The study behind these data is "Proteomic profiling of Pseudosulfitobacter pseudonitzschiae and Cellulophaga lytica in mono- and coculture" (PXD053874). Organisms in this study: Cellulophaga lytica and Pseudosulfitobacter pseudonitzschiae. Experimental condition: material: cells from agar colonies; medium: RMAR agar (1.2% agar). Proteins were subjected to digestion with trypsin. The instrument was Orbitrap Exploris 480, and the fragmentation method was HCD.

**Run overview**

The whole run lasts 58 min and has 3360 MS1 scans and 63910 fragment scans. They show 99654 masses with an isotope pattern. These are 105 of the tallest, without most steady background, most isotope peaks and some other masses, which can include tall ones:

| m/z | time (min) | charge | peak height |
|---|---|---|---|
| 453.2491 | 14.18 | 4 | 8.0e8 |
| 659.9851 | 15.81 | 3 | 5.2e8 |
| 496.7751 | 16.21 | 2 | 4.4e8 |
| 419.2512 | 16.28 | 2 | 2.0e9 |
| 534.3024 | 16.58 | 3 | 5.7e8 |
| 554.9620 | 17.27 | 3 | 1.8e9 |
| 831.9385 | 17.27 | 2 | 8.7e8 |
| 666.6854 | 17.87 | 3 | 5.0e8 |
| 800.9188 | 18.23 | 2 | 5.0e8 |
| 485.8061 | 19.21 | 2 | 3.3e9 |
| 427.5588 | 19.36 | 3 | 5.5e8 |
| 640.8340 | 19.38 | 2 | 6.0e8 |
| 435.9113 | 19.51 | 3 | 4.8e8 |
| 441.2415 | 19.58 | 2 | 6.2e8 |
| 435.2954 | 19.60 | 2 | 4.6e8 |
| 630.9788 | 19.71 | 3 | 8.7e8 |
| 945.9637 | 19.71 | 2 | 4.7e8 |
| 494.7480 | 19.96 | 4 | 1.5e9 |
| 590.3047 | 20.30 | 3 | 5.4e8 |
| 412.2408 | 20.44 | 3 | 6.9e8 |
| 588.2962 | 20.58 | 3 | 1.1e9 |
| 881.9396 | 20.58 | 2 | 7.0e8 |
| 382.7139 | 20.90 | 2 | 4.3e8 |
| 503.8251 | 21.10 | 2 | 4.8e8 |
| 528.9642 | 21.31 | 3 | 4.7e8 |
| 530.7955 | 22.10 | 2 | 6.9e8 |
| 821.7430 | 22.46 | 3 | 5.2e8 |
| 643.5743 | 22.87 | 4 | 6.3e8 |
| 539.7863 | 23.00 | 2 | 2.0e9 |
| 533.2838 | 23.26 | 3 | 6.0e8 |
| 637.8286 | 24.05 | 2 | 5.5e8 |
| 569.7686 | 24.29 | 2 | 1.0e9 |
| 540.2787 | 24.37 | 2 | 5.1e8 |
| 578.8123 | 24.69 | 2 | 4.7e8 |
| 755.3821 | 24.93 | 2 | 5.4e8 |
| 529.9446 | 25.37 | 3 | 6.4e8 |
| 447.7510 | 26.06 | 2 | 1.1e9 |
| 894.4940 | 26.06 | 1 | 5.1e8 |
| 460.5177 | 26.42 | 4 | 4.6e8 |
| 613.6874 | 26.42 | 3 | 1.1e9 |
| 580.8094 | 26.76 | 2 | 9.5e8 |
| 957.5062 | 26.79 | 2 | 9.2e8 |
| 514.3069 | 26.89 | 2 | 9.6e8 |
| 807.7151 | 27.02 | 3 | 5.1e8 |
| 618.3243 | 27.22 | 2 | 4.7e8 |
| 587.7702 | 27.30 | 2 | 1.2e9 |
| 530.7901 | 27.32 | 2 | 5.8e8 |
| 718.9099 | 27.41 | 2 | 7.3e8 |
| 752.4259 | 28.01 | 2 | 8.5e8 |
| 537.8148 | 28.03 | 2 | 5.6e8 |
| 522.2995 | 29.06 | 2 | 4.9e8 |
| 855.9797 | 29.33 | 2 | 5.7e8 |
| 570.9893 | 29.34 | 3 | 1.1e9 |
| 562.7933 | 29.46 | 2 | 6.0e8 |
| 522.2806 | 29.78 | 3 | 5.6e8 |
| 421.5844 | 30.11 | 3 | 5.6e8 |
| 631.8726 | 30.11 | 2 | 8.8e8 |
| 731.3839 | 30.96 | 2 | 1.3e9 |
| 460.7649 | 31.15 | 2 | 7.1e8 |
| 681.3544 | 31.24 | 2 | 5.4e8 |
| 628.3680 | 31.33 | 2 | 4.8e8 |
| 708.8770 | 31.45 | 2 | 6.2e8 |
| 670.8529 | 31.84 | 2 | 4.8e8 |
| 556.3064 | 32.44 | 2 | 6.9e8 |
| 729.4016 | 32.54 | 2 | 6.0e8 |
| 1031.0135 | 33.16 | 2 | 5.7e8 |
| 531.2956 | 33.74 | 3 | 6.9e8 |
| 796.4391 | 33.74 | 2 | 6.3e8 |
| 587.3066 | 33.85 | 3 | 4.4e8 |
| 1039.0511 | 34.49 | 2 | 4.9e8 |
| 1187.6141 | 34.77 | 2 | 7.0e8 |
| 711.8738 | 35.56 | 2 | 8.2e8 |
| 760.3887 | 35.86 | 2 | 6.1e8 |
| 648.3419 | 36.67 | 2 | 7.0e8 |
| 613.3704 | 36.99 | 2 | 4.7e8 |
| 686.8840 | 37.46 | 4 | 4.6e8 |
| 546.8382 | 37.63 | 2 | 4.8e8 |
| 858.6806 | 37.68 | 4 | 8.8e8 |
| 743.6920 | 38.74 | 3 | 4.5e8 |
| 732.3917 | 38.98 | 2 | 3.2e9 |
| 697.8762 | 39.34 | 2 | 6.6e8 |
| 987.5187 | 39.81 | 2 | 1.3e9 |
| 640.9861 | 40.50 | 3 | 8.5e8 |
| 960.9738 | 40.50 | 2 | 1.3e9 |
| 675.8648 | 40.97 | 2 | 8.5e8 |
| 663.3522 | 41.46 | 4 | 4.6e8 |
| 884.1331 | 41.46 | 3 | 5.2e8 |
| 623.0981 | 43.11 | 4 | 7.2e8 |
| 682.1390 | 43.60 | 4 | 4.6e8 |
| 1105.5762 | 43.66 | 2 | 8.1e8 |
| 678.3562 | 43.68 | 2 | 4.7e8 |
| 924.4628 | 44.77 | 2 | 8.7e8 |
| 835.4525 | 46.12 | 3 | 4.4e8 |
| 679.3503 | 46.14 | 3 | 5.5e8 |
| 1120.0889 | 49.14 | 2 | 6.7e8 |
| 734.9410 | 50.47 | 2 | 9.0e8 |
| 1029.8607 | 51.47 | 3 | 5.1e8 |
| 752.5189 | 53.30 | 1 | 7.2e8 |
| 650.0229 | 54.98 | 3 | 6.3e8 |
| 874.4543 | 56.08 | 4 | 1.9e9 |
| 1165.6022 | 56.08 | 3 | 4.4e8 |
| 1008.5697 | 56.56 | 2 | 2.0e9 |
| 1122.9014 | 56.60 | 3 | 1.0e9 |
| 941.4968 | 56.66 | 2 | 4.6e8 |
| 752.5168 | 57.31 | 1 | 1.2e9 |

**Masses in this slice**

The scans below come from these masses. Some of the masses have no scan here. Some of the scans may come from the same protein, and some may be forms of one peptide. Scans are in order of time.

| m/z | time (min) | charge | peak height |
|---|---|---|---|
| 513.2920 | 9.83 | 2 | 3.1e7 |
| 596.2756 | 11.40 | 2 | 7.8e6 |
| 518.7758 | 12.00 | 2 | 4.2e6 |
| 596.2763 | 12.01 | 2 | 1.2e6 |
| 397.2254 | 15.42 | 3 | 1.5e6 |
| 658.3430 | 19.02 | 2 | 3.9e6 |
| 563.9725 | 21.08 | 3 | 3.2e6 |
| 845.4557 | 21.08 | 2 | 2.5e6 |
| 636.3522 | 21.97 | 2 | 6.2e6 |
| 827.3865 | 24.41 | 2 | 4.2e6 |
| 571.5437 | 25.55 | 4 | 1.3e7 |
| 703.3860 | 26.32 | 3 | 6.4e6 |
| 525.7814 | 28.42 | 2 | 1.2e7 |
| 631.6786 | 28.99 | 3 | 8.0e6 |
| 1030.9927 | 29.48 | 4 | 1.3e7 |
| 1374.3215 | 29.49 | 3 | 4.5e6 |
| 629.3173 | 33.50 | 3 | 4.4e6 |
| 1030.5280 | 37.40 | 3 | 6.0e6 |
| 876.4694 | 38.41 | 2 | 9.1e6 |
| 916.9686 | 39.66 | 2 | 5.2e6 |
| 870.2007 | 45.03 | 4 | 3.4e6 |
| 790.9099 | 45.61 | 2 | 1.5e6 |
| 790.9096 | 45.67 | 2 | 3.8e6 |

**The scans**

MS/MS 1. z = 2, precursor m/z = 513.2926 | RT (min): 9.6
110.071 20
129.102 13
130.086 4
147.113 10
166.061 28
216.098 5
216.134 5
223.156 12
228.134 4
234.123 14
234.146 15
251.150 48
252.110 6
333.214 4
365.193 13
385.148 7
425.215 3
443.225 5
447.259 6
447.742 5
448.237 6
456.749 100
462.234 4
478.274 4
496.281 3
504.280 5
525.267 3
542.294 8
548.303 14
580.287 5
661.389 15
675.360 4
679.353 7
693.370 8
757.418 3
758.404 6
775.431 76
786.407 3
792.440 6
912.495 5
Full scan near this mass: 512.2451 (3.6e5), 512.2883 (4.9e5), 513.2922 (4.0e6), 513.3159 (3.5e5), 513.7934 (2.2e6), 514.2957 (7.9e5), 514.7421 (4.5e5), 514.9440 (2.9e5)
Suggested sequence: unassigned

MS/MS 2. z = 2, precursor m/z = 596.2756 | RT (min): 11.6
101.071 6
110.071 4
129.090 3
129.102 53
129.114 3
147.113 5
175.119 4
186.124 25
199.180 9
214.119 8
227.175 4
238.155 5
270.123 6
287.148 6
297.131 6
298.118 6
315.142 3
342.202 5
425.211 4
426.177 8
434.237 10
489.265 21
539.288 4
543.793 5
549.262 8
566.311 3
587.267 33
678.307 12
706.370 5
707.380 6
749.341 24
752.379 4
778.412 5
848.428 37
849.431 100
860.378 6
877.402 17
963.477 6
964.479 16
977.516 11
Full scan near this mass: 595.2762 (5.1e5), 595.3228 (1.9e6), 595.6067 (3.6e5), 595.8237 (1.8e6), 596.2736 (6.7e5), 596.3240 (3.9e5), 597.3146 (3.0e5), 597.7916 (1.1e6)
Suggested sequence: QWQAEDGTTR (prob. 0.99)
Source protein: Single-stranded DNA-binding protein (Celly_1026, F0RE93)
Annotated peaks:
* 587.267 = p-H2O++
* 749.341 = y7+
* 877.402 = y8+
* 678.307 = y6+
* 434.237 = y4+
* 549.262 = y5+
* 426.177 = b3-NH3+
* 298.118 = b2-NH3+
* 860.378 = y8-NH3+
* 101.071 = a1+
* 287.148 = a2+
* 175.119 = y1+
* 315.142 = b2+
* 129.114 = immonium R

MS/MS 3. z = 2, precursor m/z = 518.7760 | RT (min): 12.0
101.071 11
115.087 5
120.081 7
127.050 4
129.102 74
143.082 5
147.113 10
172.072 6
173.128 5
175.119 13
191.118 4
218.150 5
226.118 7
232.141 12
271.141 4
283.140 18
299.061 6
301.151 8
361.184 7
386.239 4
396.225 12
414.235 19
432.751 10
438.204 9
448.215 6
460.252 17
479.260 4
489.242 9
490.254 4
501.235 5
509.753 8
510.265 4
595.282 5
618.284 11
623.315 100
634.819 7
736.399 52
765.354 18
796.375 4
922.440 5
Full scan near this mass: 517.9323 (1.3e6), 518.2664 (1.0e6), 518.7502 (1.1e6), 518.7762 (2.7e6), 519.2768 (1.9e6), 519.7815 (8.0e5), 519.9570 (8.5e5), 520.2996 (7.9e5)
Suggested sequence: GDKIYVEGR (prob. 0.99)
Source protein: Single-stranded DNA-binding protein (Celly_1026, F0RE93)
Annotated peaks:
* 623.315 = y5+
* 736.399 = y6+
* 414.235 = b4+
* 283.140 = b3-H2O+
* 460.252 = y4+
* 175.119 = y1+
* 232.141 = y2+
* 396.225 = b4-H2O+
* 432.751 = y7++
* 301.151 = b3+
* 361.184 = y3+
* 386.239 = a4+
* 510.265 = p-NH3++

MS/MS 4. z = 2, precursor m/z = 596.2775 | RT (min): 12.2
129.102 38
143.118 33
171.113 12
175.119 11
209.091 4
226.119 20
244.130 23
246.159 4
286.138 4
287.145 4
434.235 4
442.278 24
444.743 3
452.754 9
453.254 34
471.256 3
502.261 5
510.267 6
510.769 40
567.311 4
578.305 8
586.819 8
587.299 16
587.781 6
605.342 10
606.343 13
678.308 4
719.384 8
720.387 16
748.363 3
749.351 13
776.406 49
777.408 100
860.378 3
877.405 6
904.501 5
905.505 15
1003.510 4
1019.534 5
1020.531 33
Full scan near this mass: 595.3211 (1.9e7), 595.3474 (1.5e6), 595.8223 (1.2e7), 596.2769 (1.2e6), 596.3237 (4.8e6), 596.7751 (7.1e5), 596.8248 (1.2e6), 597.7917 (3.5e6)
Same precursor as scan 2. Recurring here: that scan's y1+, y4+, y6+, y7+ and y8+.
Suggested sequence: QWQAEDGTTR (prob. 0.90)
Source protein: Single-stranded DNA-binding protein (Celly_1026, F0RE93)
Annotated peaks:
* 749.351 = y7+
* 175.119 = y1+
* 877.405 = y8+
* 678.308 = y6+
* 434.235 = y4+
* 287.145 = a2+
* 860.378 = y8-NH3+
Likely also present: GIDKGNYPVAR (2+, m/z 595.32): b2+ 171.113, y2+ 246.159, y4+ 442.278, b5+ 471.256, y5+ 605.342, y6+ 719.384, b7+ 748.363, y7+ 776.406, y8+ 904.501, y9+ 1019.534

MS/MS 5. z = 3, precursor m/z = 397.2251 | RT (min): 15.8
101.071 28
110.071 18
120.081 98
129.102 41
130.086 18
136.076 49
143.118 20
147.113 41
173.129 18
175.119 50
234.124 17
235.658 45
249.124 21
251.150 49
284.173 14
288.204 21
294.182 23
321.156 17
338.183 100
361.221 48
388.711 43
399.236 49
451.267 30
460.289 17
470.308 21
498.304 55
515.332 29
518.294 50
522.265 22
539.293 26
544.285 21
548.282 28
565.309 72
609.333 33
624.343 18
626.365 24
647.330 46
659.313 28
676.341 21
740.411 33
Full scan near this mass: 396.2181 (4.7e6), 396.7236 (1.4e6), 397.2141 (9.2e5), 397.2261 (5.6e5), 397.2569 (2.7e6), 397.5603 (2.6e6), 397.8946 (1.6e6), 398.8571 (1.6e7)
Suggested sequence: TGTSTVQNLLR (prob. 0.75)
Source protein: Sulfotransferase family protein (SUH3_23440, A0A073IZP5, Pseudosulfitobacter pseudonitzschiae), if the peptide is right
Annotated peaks:
* 498.304 = y4-NH3+
* 175.119 = y1+
* 515.332 = y4+
* 101.071 = immonium Q
* 626.365 = y5-NH3+
* 288.204 = y2+

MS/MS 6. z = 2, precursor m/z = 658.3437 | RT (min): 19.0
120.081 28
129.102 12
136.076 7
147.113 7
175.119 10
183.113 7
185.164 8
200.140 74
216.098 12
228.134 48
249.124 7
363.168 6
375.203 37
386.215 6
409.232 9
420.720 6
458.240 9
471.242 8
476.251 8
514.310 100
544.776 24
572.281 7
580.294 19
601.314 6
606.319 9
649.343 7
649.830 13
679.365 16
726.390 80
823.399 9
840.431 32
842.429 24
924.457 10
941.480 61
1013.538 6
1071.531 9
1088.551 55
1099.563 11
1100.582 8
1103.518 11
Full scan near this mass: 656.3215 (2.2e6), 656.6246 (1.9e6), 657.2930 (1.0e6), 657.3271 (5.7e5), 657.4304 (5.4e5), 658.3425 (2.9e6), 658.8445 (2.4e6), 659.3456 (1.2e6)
Suggested sequence: NLFTNPDPNRK (prob. 0.99)
Source protein: Metallo-beta-lactamase domain-containing protein (Celly_1760, F0RBG2)
Annotated peaks:
* 514.310 = y4+
* 726.390 = y6+
* 200.140 = a2+
* 941.480 = y8+
* 1088.551 = y9+
* 228.134 = b2+
* 375.203 = b3+
* 840.431 = y7+
* 120.081 = immonium F
* 544.776 = y9++
* 649.830 = p-NH3++
* 129.102 = y1-H2O+
* 216.098 = TN internal
* 924.457 = y8-NH3+
* 1071.531 = y9-NH3+
* 823.399 = y7-NH3+
* 458.240 = b4-H2O+
* 476.251 = b4+
* 471.242 = y8++
* 249.124 = FT internal
* 147.113 = y1+
* 572.281 = b5-H2O+
* 420.720 = y7++
* 363.168 = FTN internal
* 601.314 = y10++

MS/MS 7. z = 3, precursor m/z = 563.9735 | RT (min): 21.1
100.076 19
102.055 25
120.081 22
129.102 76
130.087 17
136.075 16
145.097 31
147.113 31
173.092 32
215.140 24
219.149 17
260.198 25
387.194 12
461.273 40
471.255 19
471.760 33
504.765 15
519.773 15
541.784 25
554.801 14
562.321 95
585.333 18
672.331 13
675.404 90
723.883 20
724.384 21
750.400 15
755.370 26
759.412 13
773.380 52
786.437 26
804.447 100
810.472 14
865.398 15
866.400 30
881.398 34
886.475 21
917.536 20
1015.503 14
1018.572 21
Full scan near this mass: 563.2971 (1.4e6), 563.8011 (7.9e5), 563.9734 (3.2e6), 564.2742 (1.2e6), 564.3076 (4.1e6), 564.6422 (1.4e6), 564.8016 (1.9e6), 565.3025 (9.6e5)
Suggested sequence: ATENKQTLELTSNLK (prob. 0.99)
Source protein: Metallo-beta-lactamase domain-containing protein (Celly_1760, F0RBG2)
Annotated peaks:
* 804.447 = y7+
* 562.321 = y5+
* 675.404 = y6+
* 129.102 = y1-H2O+
* 773.380 = b7+
* 461.273 = y4+
* 173.092 = b2+
* 145.097 = a2+
* 147.113 = y1+
* 786.437 = y7-H2O+
* 755.370 = b7-H2O+
* 102.055 = immonium E
* 260.198 = y2+
* 215.140 = TL internal
* 1018.572 = y9+
* 917.536 = y8+
* 130.087 = y1-NH3+
* 1015.503 = b9+
* 759.412 = y13++
* 672.331 = b6+
* 387.194 = b7++

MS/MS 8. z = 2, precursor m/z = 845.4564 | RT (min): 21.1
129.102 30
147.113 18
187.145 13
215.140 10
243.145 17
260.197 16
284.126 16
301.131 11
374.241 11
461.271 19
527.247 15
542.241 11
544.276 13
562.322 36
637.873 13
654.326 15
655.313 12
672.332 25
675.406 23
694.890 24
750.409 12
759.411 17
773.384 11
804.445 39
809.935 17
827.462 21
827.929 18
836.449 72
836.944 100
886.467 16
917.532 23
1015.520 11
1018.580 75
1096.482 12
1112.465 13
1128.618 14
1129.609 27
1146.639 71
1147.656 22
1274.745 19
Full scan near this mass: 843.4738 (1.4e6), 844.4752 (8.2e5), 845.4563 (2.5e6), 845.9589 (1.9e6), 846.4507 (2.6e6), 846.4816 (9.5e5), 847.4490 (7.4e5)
The same neutral mass as scan 7, in a different charge state and at about the same time. Recurring here: that scan's y2+, y4+, y5+, y6+, y7+, y8+, y9+ and y13++.
Suggested sequence: ATENKQTLELTSNLK (prob. 0.99)
Source protein: Metallo-beta-lactamase domain-containing protein (Celly_1760, F0RBG2)
Annotated peaks:
* 836.944 = p-NH3++
* 1018.580 = y9+
* 836.449 = p-H2O++
* 1146.639 = y10+
* 804.445 = y7+
* 562.322 = y5+
* 129.102 = y1-H2O+
* 1129.609 = y10-NH3+
* 672.332 = b6+
* 694.890 = y12++
* 917.532 = y8+
* 675.406 = y6+
* 461.271 = y4+
* 1274.745 = y11+
* 147.113 = y1+
* 759.411 = y13++
* 809.935 = y14++
* 243.145 = NK internal
* 886.467 = b8+
* 260.197 = y2+
* 284.126 = b3-H2O+
* 654.326 = b6-H2O+
* 527.247 = b5-NH3+
* 1128.618 = y10-H2O+
* 637.873 = y11++
* 544.276 = b5+
* 187.145 = TL-CO internal
* 750.409 = y13-H2O++
* 655.313 = b6-NH3+
* 1015.520 = b9+
* 773.384 = b7+
* 374.241 = y3+
* 215.140 = TL internal

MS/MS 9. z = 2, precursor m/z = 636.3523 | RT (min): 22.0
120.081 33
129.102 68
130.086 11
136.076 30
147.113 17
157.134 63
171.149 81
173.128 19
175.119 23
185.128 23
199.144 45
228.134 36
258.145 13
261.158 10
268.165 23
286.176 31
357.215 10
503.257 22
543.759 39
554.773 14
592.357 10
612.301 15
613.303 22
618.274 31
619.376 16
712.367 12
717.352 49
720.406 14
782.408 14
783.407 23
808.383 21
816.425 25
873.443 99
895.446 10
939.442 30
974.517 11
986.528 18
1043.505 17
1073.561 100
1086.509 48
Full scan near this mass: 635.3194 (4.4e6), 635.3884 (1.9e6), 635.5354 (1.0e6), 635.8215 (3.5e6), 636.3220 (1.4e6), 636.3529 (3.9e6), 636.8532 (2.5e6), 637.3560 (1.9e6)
Suggested sequence: VVSLGVVDNQNK (prob. 0.99)
Source protein: Metallo-beta-lactamase domain-containing protein (Celly_1760, F0RBG2)
Annotated peaks:
* 1073.561 = y10+
* 873.443 = y8+
* 171.149 = a2+
* 129.102 = y1-H2O+
* 717.352 = y6+
* 199.144 = b2+
* 286.176 = b3+
* 816.425 = y7+
* 268.165 = b3-H2O+
* 503.257 = y4+
* 986.528 = y9+
* 147.113 = y1+
* 258.145 = SLG internal
* 130.086 = y1-NH3+
* 357.215 = VSLG internal
* 261.158 = y2+

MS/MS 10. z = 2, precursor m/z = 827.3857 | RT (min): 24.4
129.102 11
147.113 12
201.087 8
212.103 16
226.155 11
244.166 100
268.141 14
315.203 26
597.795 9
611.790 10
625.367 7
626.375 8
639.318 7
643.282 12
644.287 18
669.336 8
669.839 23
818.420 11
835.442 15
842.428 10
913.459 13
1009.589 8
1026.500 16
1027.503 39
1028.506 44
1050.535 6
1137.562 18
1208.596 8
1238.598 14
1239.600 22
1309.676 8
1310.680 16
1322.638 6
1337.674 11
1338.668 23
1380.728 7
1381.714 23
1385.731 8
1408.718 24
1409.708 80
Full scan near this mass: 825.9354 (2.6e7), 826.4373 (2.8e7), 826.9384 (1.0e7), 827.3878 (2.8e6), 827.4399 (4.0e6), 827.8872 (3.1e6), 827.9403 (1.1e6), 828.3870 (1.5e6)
Suggested sequence: EAMNASNTPVYTMPK (prob. 0.99)
Source protein: Metallo-beta-lactamase domain-containing protein (Celly_1760, F0RBG2)
Annotated peaks:
* 244.166 = y2+
* 1137.562 = y10+
* 835.442 = y7+
* 147.113 = y1+
* 129.102 = y1-H2O+
* 226.155 = y2-H2O+
* 818.420 = y7-NH3+
* 1208.596 = y11+
* 201.087 = b2+
* 639.318 = y5+
* 1322.638 = y12+
* 1050.535 = y9+

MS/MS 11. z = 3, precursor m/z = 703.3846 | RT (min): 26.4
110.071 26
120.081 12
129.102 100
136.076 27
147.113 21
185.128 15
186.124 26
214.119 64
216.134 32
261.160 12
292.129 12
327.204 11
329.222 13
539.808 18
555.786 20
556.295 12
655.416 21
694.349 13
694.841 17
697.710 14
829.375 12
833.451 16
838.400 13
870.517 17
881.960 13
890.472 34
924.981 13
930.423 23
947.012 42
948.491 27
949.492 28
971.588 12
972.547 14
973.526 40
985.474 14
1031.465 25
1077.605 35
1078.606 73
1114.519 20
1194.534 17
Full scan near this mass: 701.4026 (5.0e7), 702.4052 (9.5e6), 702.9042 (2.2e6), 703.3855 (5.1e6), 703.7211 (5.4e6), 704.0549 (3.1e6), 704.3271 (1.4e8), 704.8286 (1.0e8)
Suggested sequence: SKINFIHFNHTNPALNIK (prob. 0.90)
Source protein: Metallo-beta-lactamase domain-containing protein (Celly_1760, F0RBG2)
Annotated peaks:
* 129.102 = y1-H2O+
* 947.012 = y16++
* 890.472 = y15++
* 216.134 = b2+
* 110.071 = immonium H
* 655.416 = y6+
* 147.113 = y1+
* 870.517 = y8+
* 833.451 = y14++
* 697.710 = p-NH3+++
* 329.222 = b3+
* 924.981 = b16++
* 881.960 = y15-NH3++
* 120.081 = immonium F
Likely also present: VNYTTYEGDAFK (2+, m/z 704.33): b2+ 214.119, y7+ 829.375, y8+ 930.423, y9+ 1031.465, y10+ 1194.534

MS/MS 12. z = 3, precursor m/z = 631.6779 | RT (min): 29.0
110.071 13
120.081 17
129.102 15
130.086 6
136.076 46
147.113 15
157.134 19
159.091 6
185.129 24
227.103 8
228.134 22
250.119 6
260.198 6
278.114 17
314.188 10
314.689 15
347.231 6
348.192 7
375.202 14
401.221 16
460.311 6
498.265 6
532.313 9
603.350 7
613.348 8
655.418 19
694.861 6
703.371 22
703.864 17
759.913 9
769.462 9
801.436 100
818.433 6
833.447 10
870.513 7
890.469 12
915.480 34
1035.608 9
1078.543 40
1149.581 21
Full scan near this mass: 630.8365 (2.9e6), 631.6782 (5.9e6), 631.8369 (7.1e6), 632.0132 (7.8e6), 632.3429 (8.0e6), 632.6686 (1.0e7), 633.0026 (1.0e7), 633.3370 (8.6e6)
Relative to scan 11, this peptide measures about 215.12 Da lighter. Shared peaks include scan 11's y1+, y6+, y8+, y14++ and y15++.
Suggested sequence: INFIHFNHTNPALNIK (prob. 0.99)
Source protein: Metallo-beta-lactamase domain-containing protein (Celly_1760, F0RBG2)
Annotated peaks:
* 228.134 = b2+
* 703.371 = y12++
* 655.418 = y6+
* 120.081 = immonium F
* 147.113 = y1+
* 129.102 = y1-H2O+
* 375.202 = b3+
* 110.071 = immonium H
* 890.469 = y15++
* 833.447 = y14++
* 759.913 = y13++
* 769.462 = y7+
* 870.513 = y8+
* 694.861 = y12-NH3++
* 130.086 = y1-NH3+
* 260.198 = y2+
Likely also present: IAYNPEDLSLK (2+, m/z 631.84): b2+ 185.129, y3+ 347.231, b3+ 348.192, y4+ 460.311, y7+ 801.436, y8+ 915.480, y9+ 1078.543, y10+ 1149.581

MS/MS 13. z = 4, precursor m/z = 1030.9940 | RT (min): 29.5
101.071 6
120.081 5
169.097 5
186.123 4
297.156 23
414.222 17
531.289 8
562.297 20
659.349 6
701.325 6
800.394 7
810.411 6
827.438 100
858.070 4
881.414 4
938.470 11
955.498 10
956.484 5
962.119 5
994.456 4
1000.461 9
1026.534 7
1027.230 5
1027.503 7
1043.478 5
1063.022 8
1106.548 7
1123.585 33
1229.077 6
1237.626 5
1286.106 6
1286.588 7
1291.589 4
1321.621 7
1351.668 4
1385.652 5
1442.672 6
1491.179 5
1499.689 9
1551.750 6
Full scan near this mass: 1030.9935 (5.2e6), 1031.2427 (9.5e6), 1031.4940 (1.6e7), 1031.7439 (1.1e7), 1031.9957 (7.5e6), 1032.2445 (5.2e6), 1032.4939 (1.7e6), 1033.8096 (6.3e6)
Suggested sequence: YATEVHVQDFTFLSTKQESMNNAQNNPAQPAQQQQK (prob. 0.99)
Source protein: Single-stranded DNA-binding protein (Celly_1026, F0RE93)
Annotated peaks:
* 827.438 = y7+
* 1123.585 = y10+
* 297.156 = PAQ internal
* 562.297 = y10++
* 414.222 = y7++
* 938.470 = y8-NH3+
* 955.498 = y8+
* 1499.689 = b26++
* 531.289 = y4+
* 1063.022 = b18++
* 800.394 = b7+
* 1321.621 = b23++
* 1106.548 = b19++
* 1026.534 = y9+
* 659.349 = y5+
* 1551.750 = b13+
* 101.071 = immonium Q
* 1229.077 = b21++
* 810.411 = y7-NH3+
* 1442.672 = b25++
* 1286.106 = b22++
* 701.325 = b6+
* 1491.179 = b26-NH3++
* 1237.626 = y11+
* 1385.652 = b24++
* 120.081 = immonium F
* 169.097 = PA internal
* 1043.478 = b9+
* 962.119 = b25+++
* 881.414 = b23+++
* 1291.589 = b11+
* 1351.668 = y12+

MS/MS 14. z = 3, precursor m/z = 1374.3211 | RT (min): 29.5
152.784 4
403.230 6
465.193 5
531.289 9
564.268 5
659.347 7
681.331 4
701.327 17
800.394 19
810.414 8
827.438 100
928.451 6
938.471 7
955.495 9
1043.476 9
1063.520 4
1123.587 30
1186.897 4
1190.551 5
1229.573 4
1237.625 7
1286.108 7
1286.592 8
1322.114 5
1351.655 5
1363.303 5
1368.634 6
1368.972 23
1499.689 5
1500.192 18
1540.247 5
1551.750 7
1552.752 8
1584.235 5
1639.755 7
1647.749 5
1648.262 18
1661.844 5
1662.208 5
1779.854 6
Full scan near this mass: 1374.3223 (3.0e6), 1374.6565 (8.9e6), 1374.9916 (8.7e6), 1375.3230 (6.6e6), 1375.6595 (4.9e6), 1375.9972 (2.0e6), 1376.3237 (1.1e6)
Same neutral mass as scan 13, in a different charge state and at about the same time. Recurring here: scan 13's b22++, b26++, y4+, y5+, y7+, y8+, y10+ and y11+.
Suggested sequence: YATEVHVQDFTFLSTKQESMNNAQNNPAQPAQQQQK (prob. 0.90)
Source protein: Single-stranded DNA-binding protein (Celly_1026, F0RE93)
Annotated peaks:
* 827.438 = y7+
* 1123.587 = y10+
* 1368.972 = p-NH3+++ M+1
* 800.394 = b7+
* 1500.192 = b26++ M+1
* 1648.262 = b29++ M+1
* 701.327 = b6+
* 531.289 = y4+
* 955.495 = y8+
* 1043.476 = b9+
* 810.414 = y7-NH3+
* 1552.752 = b13+ M+1
* 938.471 = y8-NH3+
* 1551.750 = b13+
* 1286.108 = b22++
* 1237.625 = y11+
* 659.347 = y5+
* 1368.634 = p-NH3+++
* 928.451 = b8+
* 403.230 = y3+
* 1499.689 = b26++
* 465.193 = b4+
* 1647.749 = b29++
* 564.268 = b5+
* 1190.551 = b10+
* 681.331 = PAQQQQ internal

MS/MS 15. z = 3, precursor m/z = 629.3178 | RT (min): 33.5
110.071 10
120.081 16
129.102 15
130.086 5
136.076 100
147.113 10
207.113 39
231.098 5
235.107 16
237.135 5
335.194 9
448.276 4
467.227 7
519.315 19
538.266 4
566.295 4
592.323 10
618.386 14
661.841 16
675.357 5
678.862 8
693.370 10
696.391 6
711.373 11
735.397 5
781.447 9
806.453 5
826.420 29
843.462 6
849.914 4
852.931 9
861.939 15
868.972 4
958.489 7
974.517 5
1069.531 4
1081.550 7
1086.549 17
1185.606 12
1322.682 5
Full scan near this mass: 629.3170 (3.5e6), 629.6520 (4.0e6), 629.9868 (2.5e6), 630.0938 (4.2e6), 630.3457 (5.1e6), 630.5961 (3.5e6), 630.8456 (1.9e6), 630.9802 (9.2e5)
Suggested sequence: YATEVHVQDFTFLSTK (prob. 0.99)
Source protein: Single-stranded DNA-binding protein (Celly_1026, F0RE93)
Annotated peaks:
* 136.076 = immonium Y
* 207.113 = a2+
* 826.420 = y14++
* 1086.549 = y9+
* 661.841 = y11++
* 235.107 = b2+
* 120.081 = immonium F
* 129.102 = y1-H2O+
* 861.939 = y15++
* 1185.606 = y10+
* 711.373 = y12++
* 147.113 = y1+
* 110.071 = immonium H
* 335.194 = y3+
* 852.931 = y15-H2O++
* 958.489 = y8+
* 467.227 = TEVH internal
* 696.391 = y6+
* 843.462 = y7+
* 237.135 = VH internal
* 1322.682 = y11+
* 231.098 = TE internal
* 130.086 = y1-NH3+
* 1069.531 = y9-NH3+
* 448.276 = y4+
Likely also present: AGIHNVTLNQIFKDNAYVGTTLK (4+, m/z 630.09): y5+ 519.315, b6+ 592.323, y6+ 618.386, b7+ 693.370, y7+ 781.447, b8+ 806.453, y10+ 1081.550

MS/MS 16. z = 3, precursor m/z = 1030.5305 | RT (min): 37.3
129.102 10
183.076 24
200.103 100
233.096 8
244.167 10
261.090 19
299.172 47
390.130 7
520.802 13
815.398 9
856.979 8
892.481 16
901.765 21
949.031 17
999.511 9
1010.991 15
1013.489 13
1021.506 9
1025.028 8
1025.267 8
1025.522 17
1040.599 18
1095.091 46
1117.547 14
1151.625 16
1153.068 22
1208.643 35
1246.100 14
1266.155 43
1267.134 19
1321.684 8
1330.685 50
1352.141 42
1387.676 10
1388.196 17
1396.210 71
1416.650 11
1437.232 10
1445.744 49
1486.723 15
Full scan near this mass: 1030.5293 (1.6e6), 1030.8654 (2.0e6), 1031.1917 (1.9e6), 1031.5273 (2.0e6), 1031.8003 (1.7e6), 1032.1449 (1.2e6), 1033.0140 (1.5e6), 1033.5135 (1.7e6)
Suggested sequence: not identified

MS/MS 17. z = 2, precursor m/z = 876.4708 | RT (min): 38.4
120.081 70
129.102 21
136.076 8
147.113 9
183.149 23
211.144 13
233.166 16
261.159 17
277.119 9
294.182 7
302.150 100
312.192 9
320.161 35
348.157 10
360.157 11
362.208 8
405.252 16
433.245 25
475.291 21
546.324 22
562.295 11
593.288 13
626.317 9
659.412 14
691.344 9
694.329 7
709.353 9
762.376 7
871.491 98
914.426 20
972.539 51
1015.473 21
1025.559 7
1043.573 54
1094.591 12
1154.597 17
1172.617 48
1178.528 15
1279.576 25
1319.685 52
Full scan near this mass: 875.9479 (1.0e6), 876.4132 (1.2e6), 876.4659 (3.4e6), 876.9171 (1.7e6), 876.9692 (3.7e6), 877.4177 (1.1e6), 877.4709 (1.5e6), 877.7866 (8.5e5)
Suggested sequence: ATFLFEATPDIATQVK (prob. 0.99)
Source protein: Metallo-beta-lactamase domain-containing protein (Celly_1760, F0RBG2)
Annotated peaks:
* 302.150 = b3-H2O+
* 871.491 = y8+
* 120.081 = immonium F
* 1043.573 = y10+
* 1319.685 = y12+
* 972.539 = y9+
* 1172.617 = y11+
* 320.161 = b3+
* 433.245 = b4+
* 546.324 = y5+
* 475.291 = y4+
* 129.102 = y1-H2O+
* 261.159 = FL internal
* 1154.597 = y11-H2O+
* 405.252 = a4+
* 233.166 = FL-CO internal
* 659.412 = y6+
* 348.157 = FEA internal
* 147.113 = y1+
* 709.353 = b6+
* 626.317 = PDIATQ internal
* 691.344 = b6-H2O+
* 277.119 = FE internal
* 362.208 = TFL internal
* 762.376 = b7-H2O+
* 1025.559 = y10-H2O+

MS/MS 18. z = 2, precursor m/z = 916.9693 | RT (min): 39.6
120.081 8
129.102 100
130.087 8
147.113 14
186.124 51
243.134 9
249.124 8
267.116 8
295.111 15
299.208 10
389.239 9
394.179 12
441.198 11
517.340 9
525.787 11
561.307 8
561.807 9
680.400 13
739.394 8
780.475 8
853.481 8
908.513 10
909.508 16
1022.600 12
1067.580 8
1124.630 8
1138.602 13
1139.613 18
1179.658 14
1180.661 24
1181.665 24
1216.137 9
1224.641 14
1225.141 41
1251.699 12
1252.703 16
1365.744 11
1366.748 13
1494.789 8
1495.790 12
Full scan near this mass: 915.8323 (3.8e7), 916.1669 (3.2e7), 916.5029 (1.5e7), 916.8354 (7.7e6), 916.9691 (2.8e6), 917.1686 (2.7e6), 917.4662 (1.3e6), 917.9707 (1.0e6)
Suggested sequence: TFLEENGPWSQLVANK (prob. 0.30); or MYVLEEAAKADFAFVK at M+1 (prob. 0.30)
Source protein: Metallo-beta-lactamase domain-containing protein (Celly_1760, F0RBG2), if the peptide is right
Annotated peaks for the first candidate:
* 129.102 = y1-H2O+
* 147.113 = y1+
* 130.087 = y1-NH3+
* 120.081 = immonium F
* 249.124 = b2+
Likely also present: IGKPLDDINTAIENAGTLEVYKLEK (3+, m/z 915.50): b3+ 299.208, y3+ 389.239, y5+ 680.400, b7+ 739.394, y7+ 908.513, b10+ 1067.580, y10+ 1179.658, b12+ 1251.699, b14+ 1494.789

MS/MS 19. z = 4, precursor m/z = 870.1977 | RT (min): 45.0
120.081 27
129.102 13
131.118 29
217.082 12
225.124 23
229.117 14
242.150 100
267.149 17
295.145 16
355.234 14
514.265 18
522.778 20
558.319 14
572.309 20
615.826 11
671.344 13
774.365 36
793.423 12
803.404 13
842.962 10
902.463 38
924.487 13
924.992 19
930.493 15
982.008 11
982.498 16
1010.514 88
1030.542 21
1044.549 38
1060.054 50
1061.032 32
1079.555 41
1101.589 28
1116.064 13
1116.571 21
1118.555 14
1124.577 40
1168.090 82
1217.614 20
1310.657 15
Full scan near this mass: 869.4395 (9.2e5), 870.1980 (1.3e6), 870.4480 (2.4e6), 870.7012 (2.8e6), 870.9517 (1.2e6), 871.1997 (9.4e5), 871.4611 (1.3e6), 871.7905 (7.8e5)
Suggested sequence: no confident match

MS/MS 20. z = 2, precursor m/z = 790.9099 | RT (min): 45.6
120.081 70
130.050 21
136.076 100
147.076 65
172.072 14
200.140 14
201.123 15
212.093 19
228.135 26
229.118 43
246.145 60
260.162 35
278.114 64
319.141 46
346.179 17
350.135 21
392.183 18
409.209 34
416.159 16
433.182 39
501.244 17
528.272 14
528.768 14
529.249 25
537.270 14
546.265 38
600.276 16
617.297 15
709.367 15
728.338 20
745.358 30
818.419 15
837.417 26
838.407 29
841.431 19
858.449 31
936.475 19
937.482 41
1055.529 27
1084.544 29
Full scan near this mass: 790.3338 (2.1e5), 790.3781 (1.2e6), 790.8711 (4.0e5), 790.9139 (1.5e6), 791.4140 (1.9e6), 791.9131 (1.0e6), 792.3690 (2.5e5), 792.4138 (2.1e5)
Suggested sequence: NGFNIAQINTVYNL (prob. 0.99)
Source protein: Metallo-beta-lactamase domain-containing protein (Celly_1760, F0RBG2)
Annotated peaks:
* 136.076 = immonium Y
* 120.081 = immonium F
* 278.114 = YN internal
* 246.145 = y2+
* 319.141 = b3+
* 229.118 = y2-NH3+
* 433.182 = b4+
* 546.265 = b5+
* 409.209 = y3+
* 858.449 = b8+
* 745.358 = b7+
* 1055.529 = b10-H2O+
* 228.135 = y2-H2O+
* 728.338 = b7-NH3+
* 392.183 = y3-NH3+
* 416.159 = b4-NH3+
* 600.276 = b6-NH3+
* 201.123 = TV internal
* 172.072 = b2+

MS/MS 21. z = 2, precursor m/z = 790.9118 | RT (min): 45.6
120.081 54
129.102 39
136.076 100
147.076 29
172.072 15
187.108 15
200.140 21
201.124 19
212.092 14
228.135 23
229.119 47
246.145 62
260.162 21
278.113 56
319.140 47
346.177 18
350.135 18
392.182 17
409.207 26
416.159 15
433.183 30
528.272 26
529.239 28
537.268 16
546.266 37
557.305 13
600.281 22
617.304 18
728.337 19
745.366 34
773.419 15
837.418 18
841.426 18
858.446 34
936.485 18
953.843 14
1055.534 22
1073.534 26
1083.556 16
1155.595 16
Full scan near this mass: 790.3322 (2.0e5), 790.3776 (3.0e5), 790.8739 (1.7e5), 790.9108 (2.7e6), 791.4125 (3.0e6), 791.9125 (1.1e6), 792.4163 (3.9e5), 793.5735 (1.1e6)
Same precursor as scan 20 and at about the same time. Recurring here: that scan's b2+, b3+, b4+, b5+, b7+, b8+, y2+ and y3+.
Suggested sequence: NGFNIAQINTVYNL (prob. 0.99)
Source protein: Metallo-beta-lactamase domain-containing protein (Celly_1760, F0RBG2)
Annotated peaks:
* 136.076 = immonium Y
* 246.145 = y2+
* 278.113 = YN internal
* 120.081 = immonium F
* 319.140 = b3+
* 229.119 = y2-NH3+
* 546.266 = b5+
* 745.366 = b7+
* 858.446 = b8+
* 433.183 = b4+
* 529.239 = b5-NH3+
* 1073.534 = b10+
* 409.207 = y3+
* 228.135 = y2-H2O+
* 1055.534 = b10-H2O+
* 600.281 = b6-NH3+
* 728.337 = b7-NH3+
* 201.124 = TV internal
* 617.304 = b6+
* 841.426 = b8-NH3+
* 392.182 = y3-NH3+
* 416.159 = b4-NH3+
* 172.072 = b2+

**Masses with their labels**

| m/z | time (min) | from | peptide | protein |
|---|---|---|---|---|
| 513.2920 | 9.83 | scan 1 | unknown | - |
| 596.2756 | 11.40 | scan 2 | QWQAEDGTTR | Single-stranded DNA-binding protein (F0RE93) |
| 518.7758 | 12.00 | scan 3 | GDKIYVEGR | Single-stranded DNA-binding protein (F0RE93) |
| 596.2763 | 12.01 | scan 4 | QWQAEDGTTR | Single-stranded DNA-binding protein (F0RE93) |
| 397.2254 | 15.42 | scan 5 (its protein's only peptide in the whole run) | TGTSTVQNLLR (uncertain) | Sulfotransferase family protein (A0A073IZP5), if the peptide is right (rests on one peptide) |
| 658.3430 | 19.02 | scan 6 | NLFTNPDPNRK | Metallo-beta-lactamase domain-containing protein (F0RBG2) |
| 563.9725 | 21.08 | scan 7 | ATENKQTLELTSNLK | Metallo-beta-lactamase domain-containing protein (F0RBG2) |
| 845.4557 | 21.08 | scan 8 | ATENKQTLELTSNLK | Metallo-beta-lactamase domain-containing protein (F0RBG2) |
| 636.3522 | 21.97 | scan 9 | VVSLGVVDNQNK | Metallo-beta-lactamase domain-containing protein (F0RBG2) |
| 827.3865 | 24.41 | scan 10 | EAMNASNTPVYTMPK | Metallo-beta-lactamase domain-containing protein (F0RBG2) |
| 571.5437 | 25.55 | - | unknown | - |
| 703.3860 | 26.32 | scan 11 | SKINFIHFNHTNPALNIK | Metallo-beta-lactamase domain-containing protein (F0RBG2) |
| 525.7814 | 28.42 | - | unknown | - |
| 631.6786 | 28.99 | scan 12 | INFIHFNHTNPALNIK | Metallo-beta-lactamase domain-containing protein (F0RBG2) |
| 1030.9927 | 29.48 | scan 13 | YATEVHVQDFTFLSTKQESMNNAQNNPAQPAQQQQK | Single-stranded DNA-binding protein (F0RE93) |
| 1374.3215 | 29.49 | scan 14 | YATEVHVQDFTFLSTKQESMNNAQNNPAQPAQQQQK | Single-stranded DNA-binding protein (F0RE93) |
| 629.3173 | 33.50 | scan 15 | YATEVHVQDFTFLSTK | Single-stranded DNA-binding protein (F0RE93) |
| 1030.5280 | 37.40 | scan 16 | unknown | - |
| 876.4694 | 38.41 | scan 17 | ATFLFEATPDIATQVK | Metallo-beta-lactamase domain-containing protein (F0RBG2) |
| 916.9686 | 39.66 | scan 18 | TFLEENGPWSQLVANK (only a guess) | Metallo-beta-lactamase domain-containing protein (F0RBG2), if the peptide is right |
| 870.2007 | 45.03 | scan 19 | unknown | - |
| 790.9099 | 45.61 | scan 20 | NGFNIAQINTVYNL | Metallo-beta-lactamase domain-containing protein (F0RBG2) |
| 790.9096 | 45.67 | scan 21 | NGFNIAQINTVYNL | Metallo-beta-lactamase domain-containing protein (F0RBG2) |

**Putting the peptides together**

- Scans 2, 3, 4, 13, 14 and 15: 4 peptides of Single-stranded DNA-binding protein (Celly_1026, F0RE93). These scans cover residues 74-82 and 87-132 of its 162 residues.
- Scans 6, 7, 8, 9, 10, 11, 12, 17, 20 and 21: 8 peptides of Metallo-beta-lactamase domain-containing protein (Celly_1760, F0RBG2). These scans cover residues 71-109, 145-159, 183-197, 291-308 and 318-331 of its 331 residues. Scan 18 may belong here too.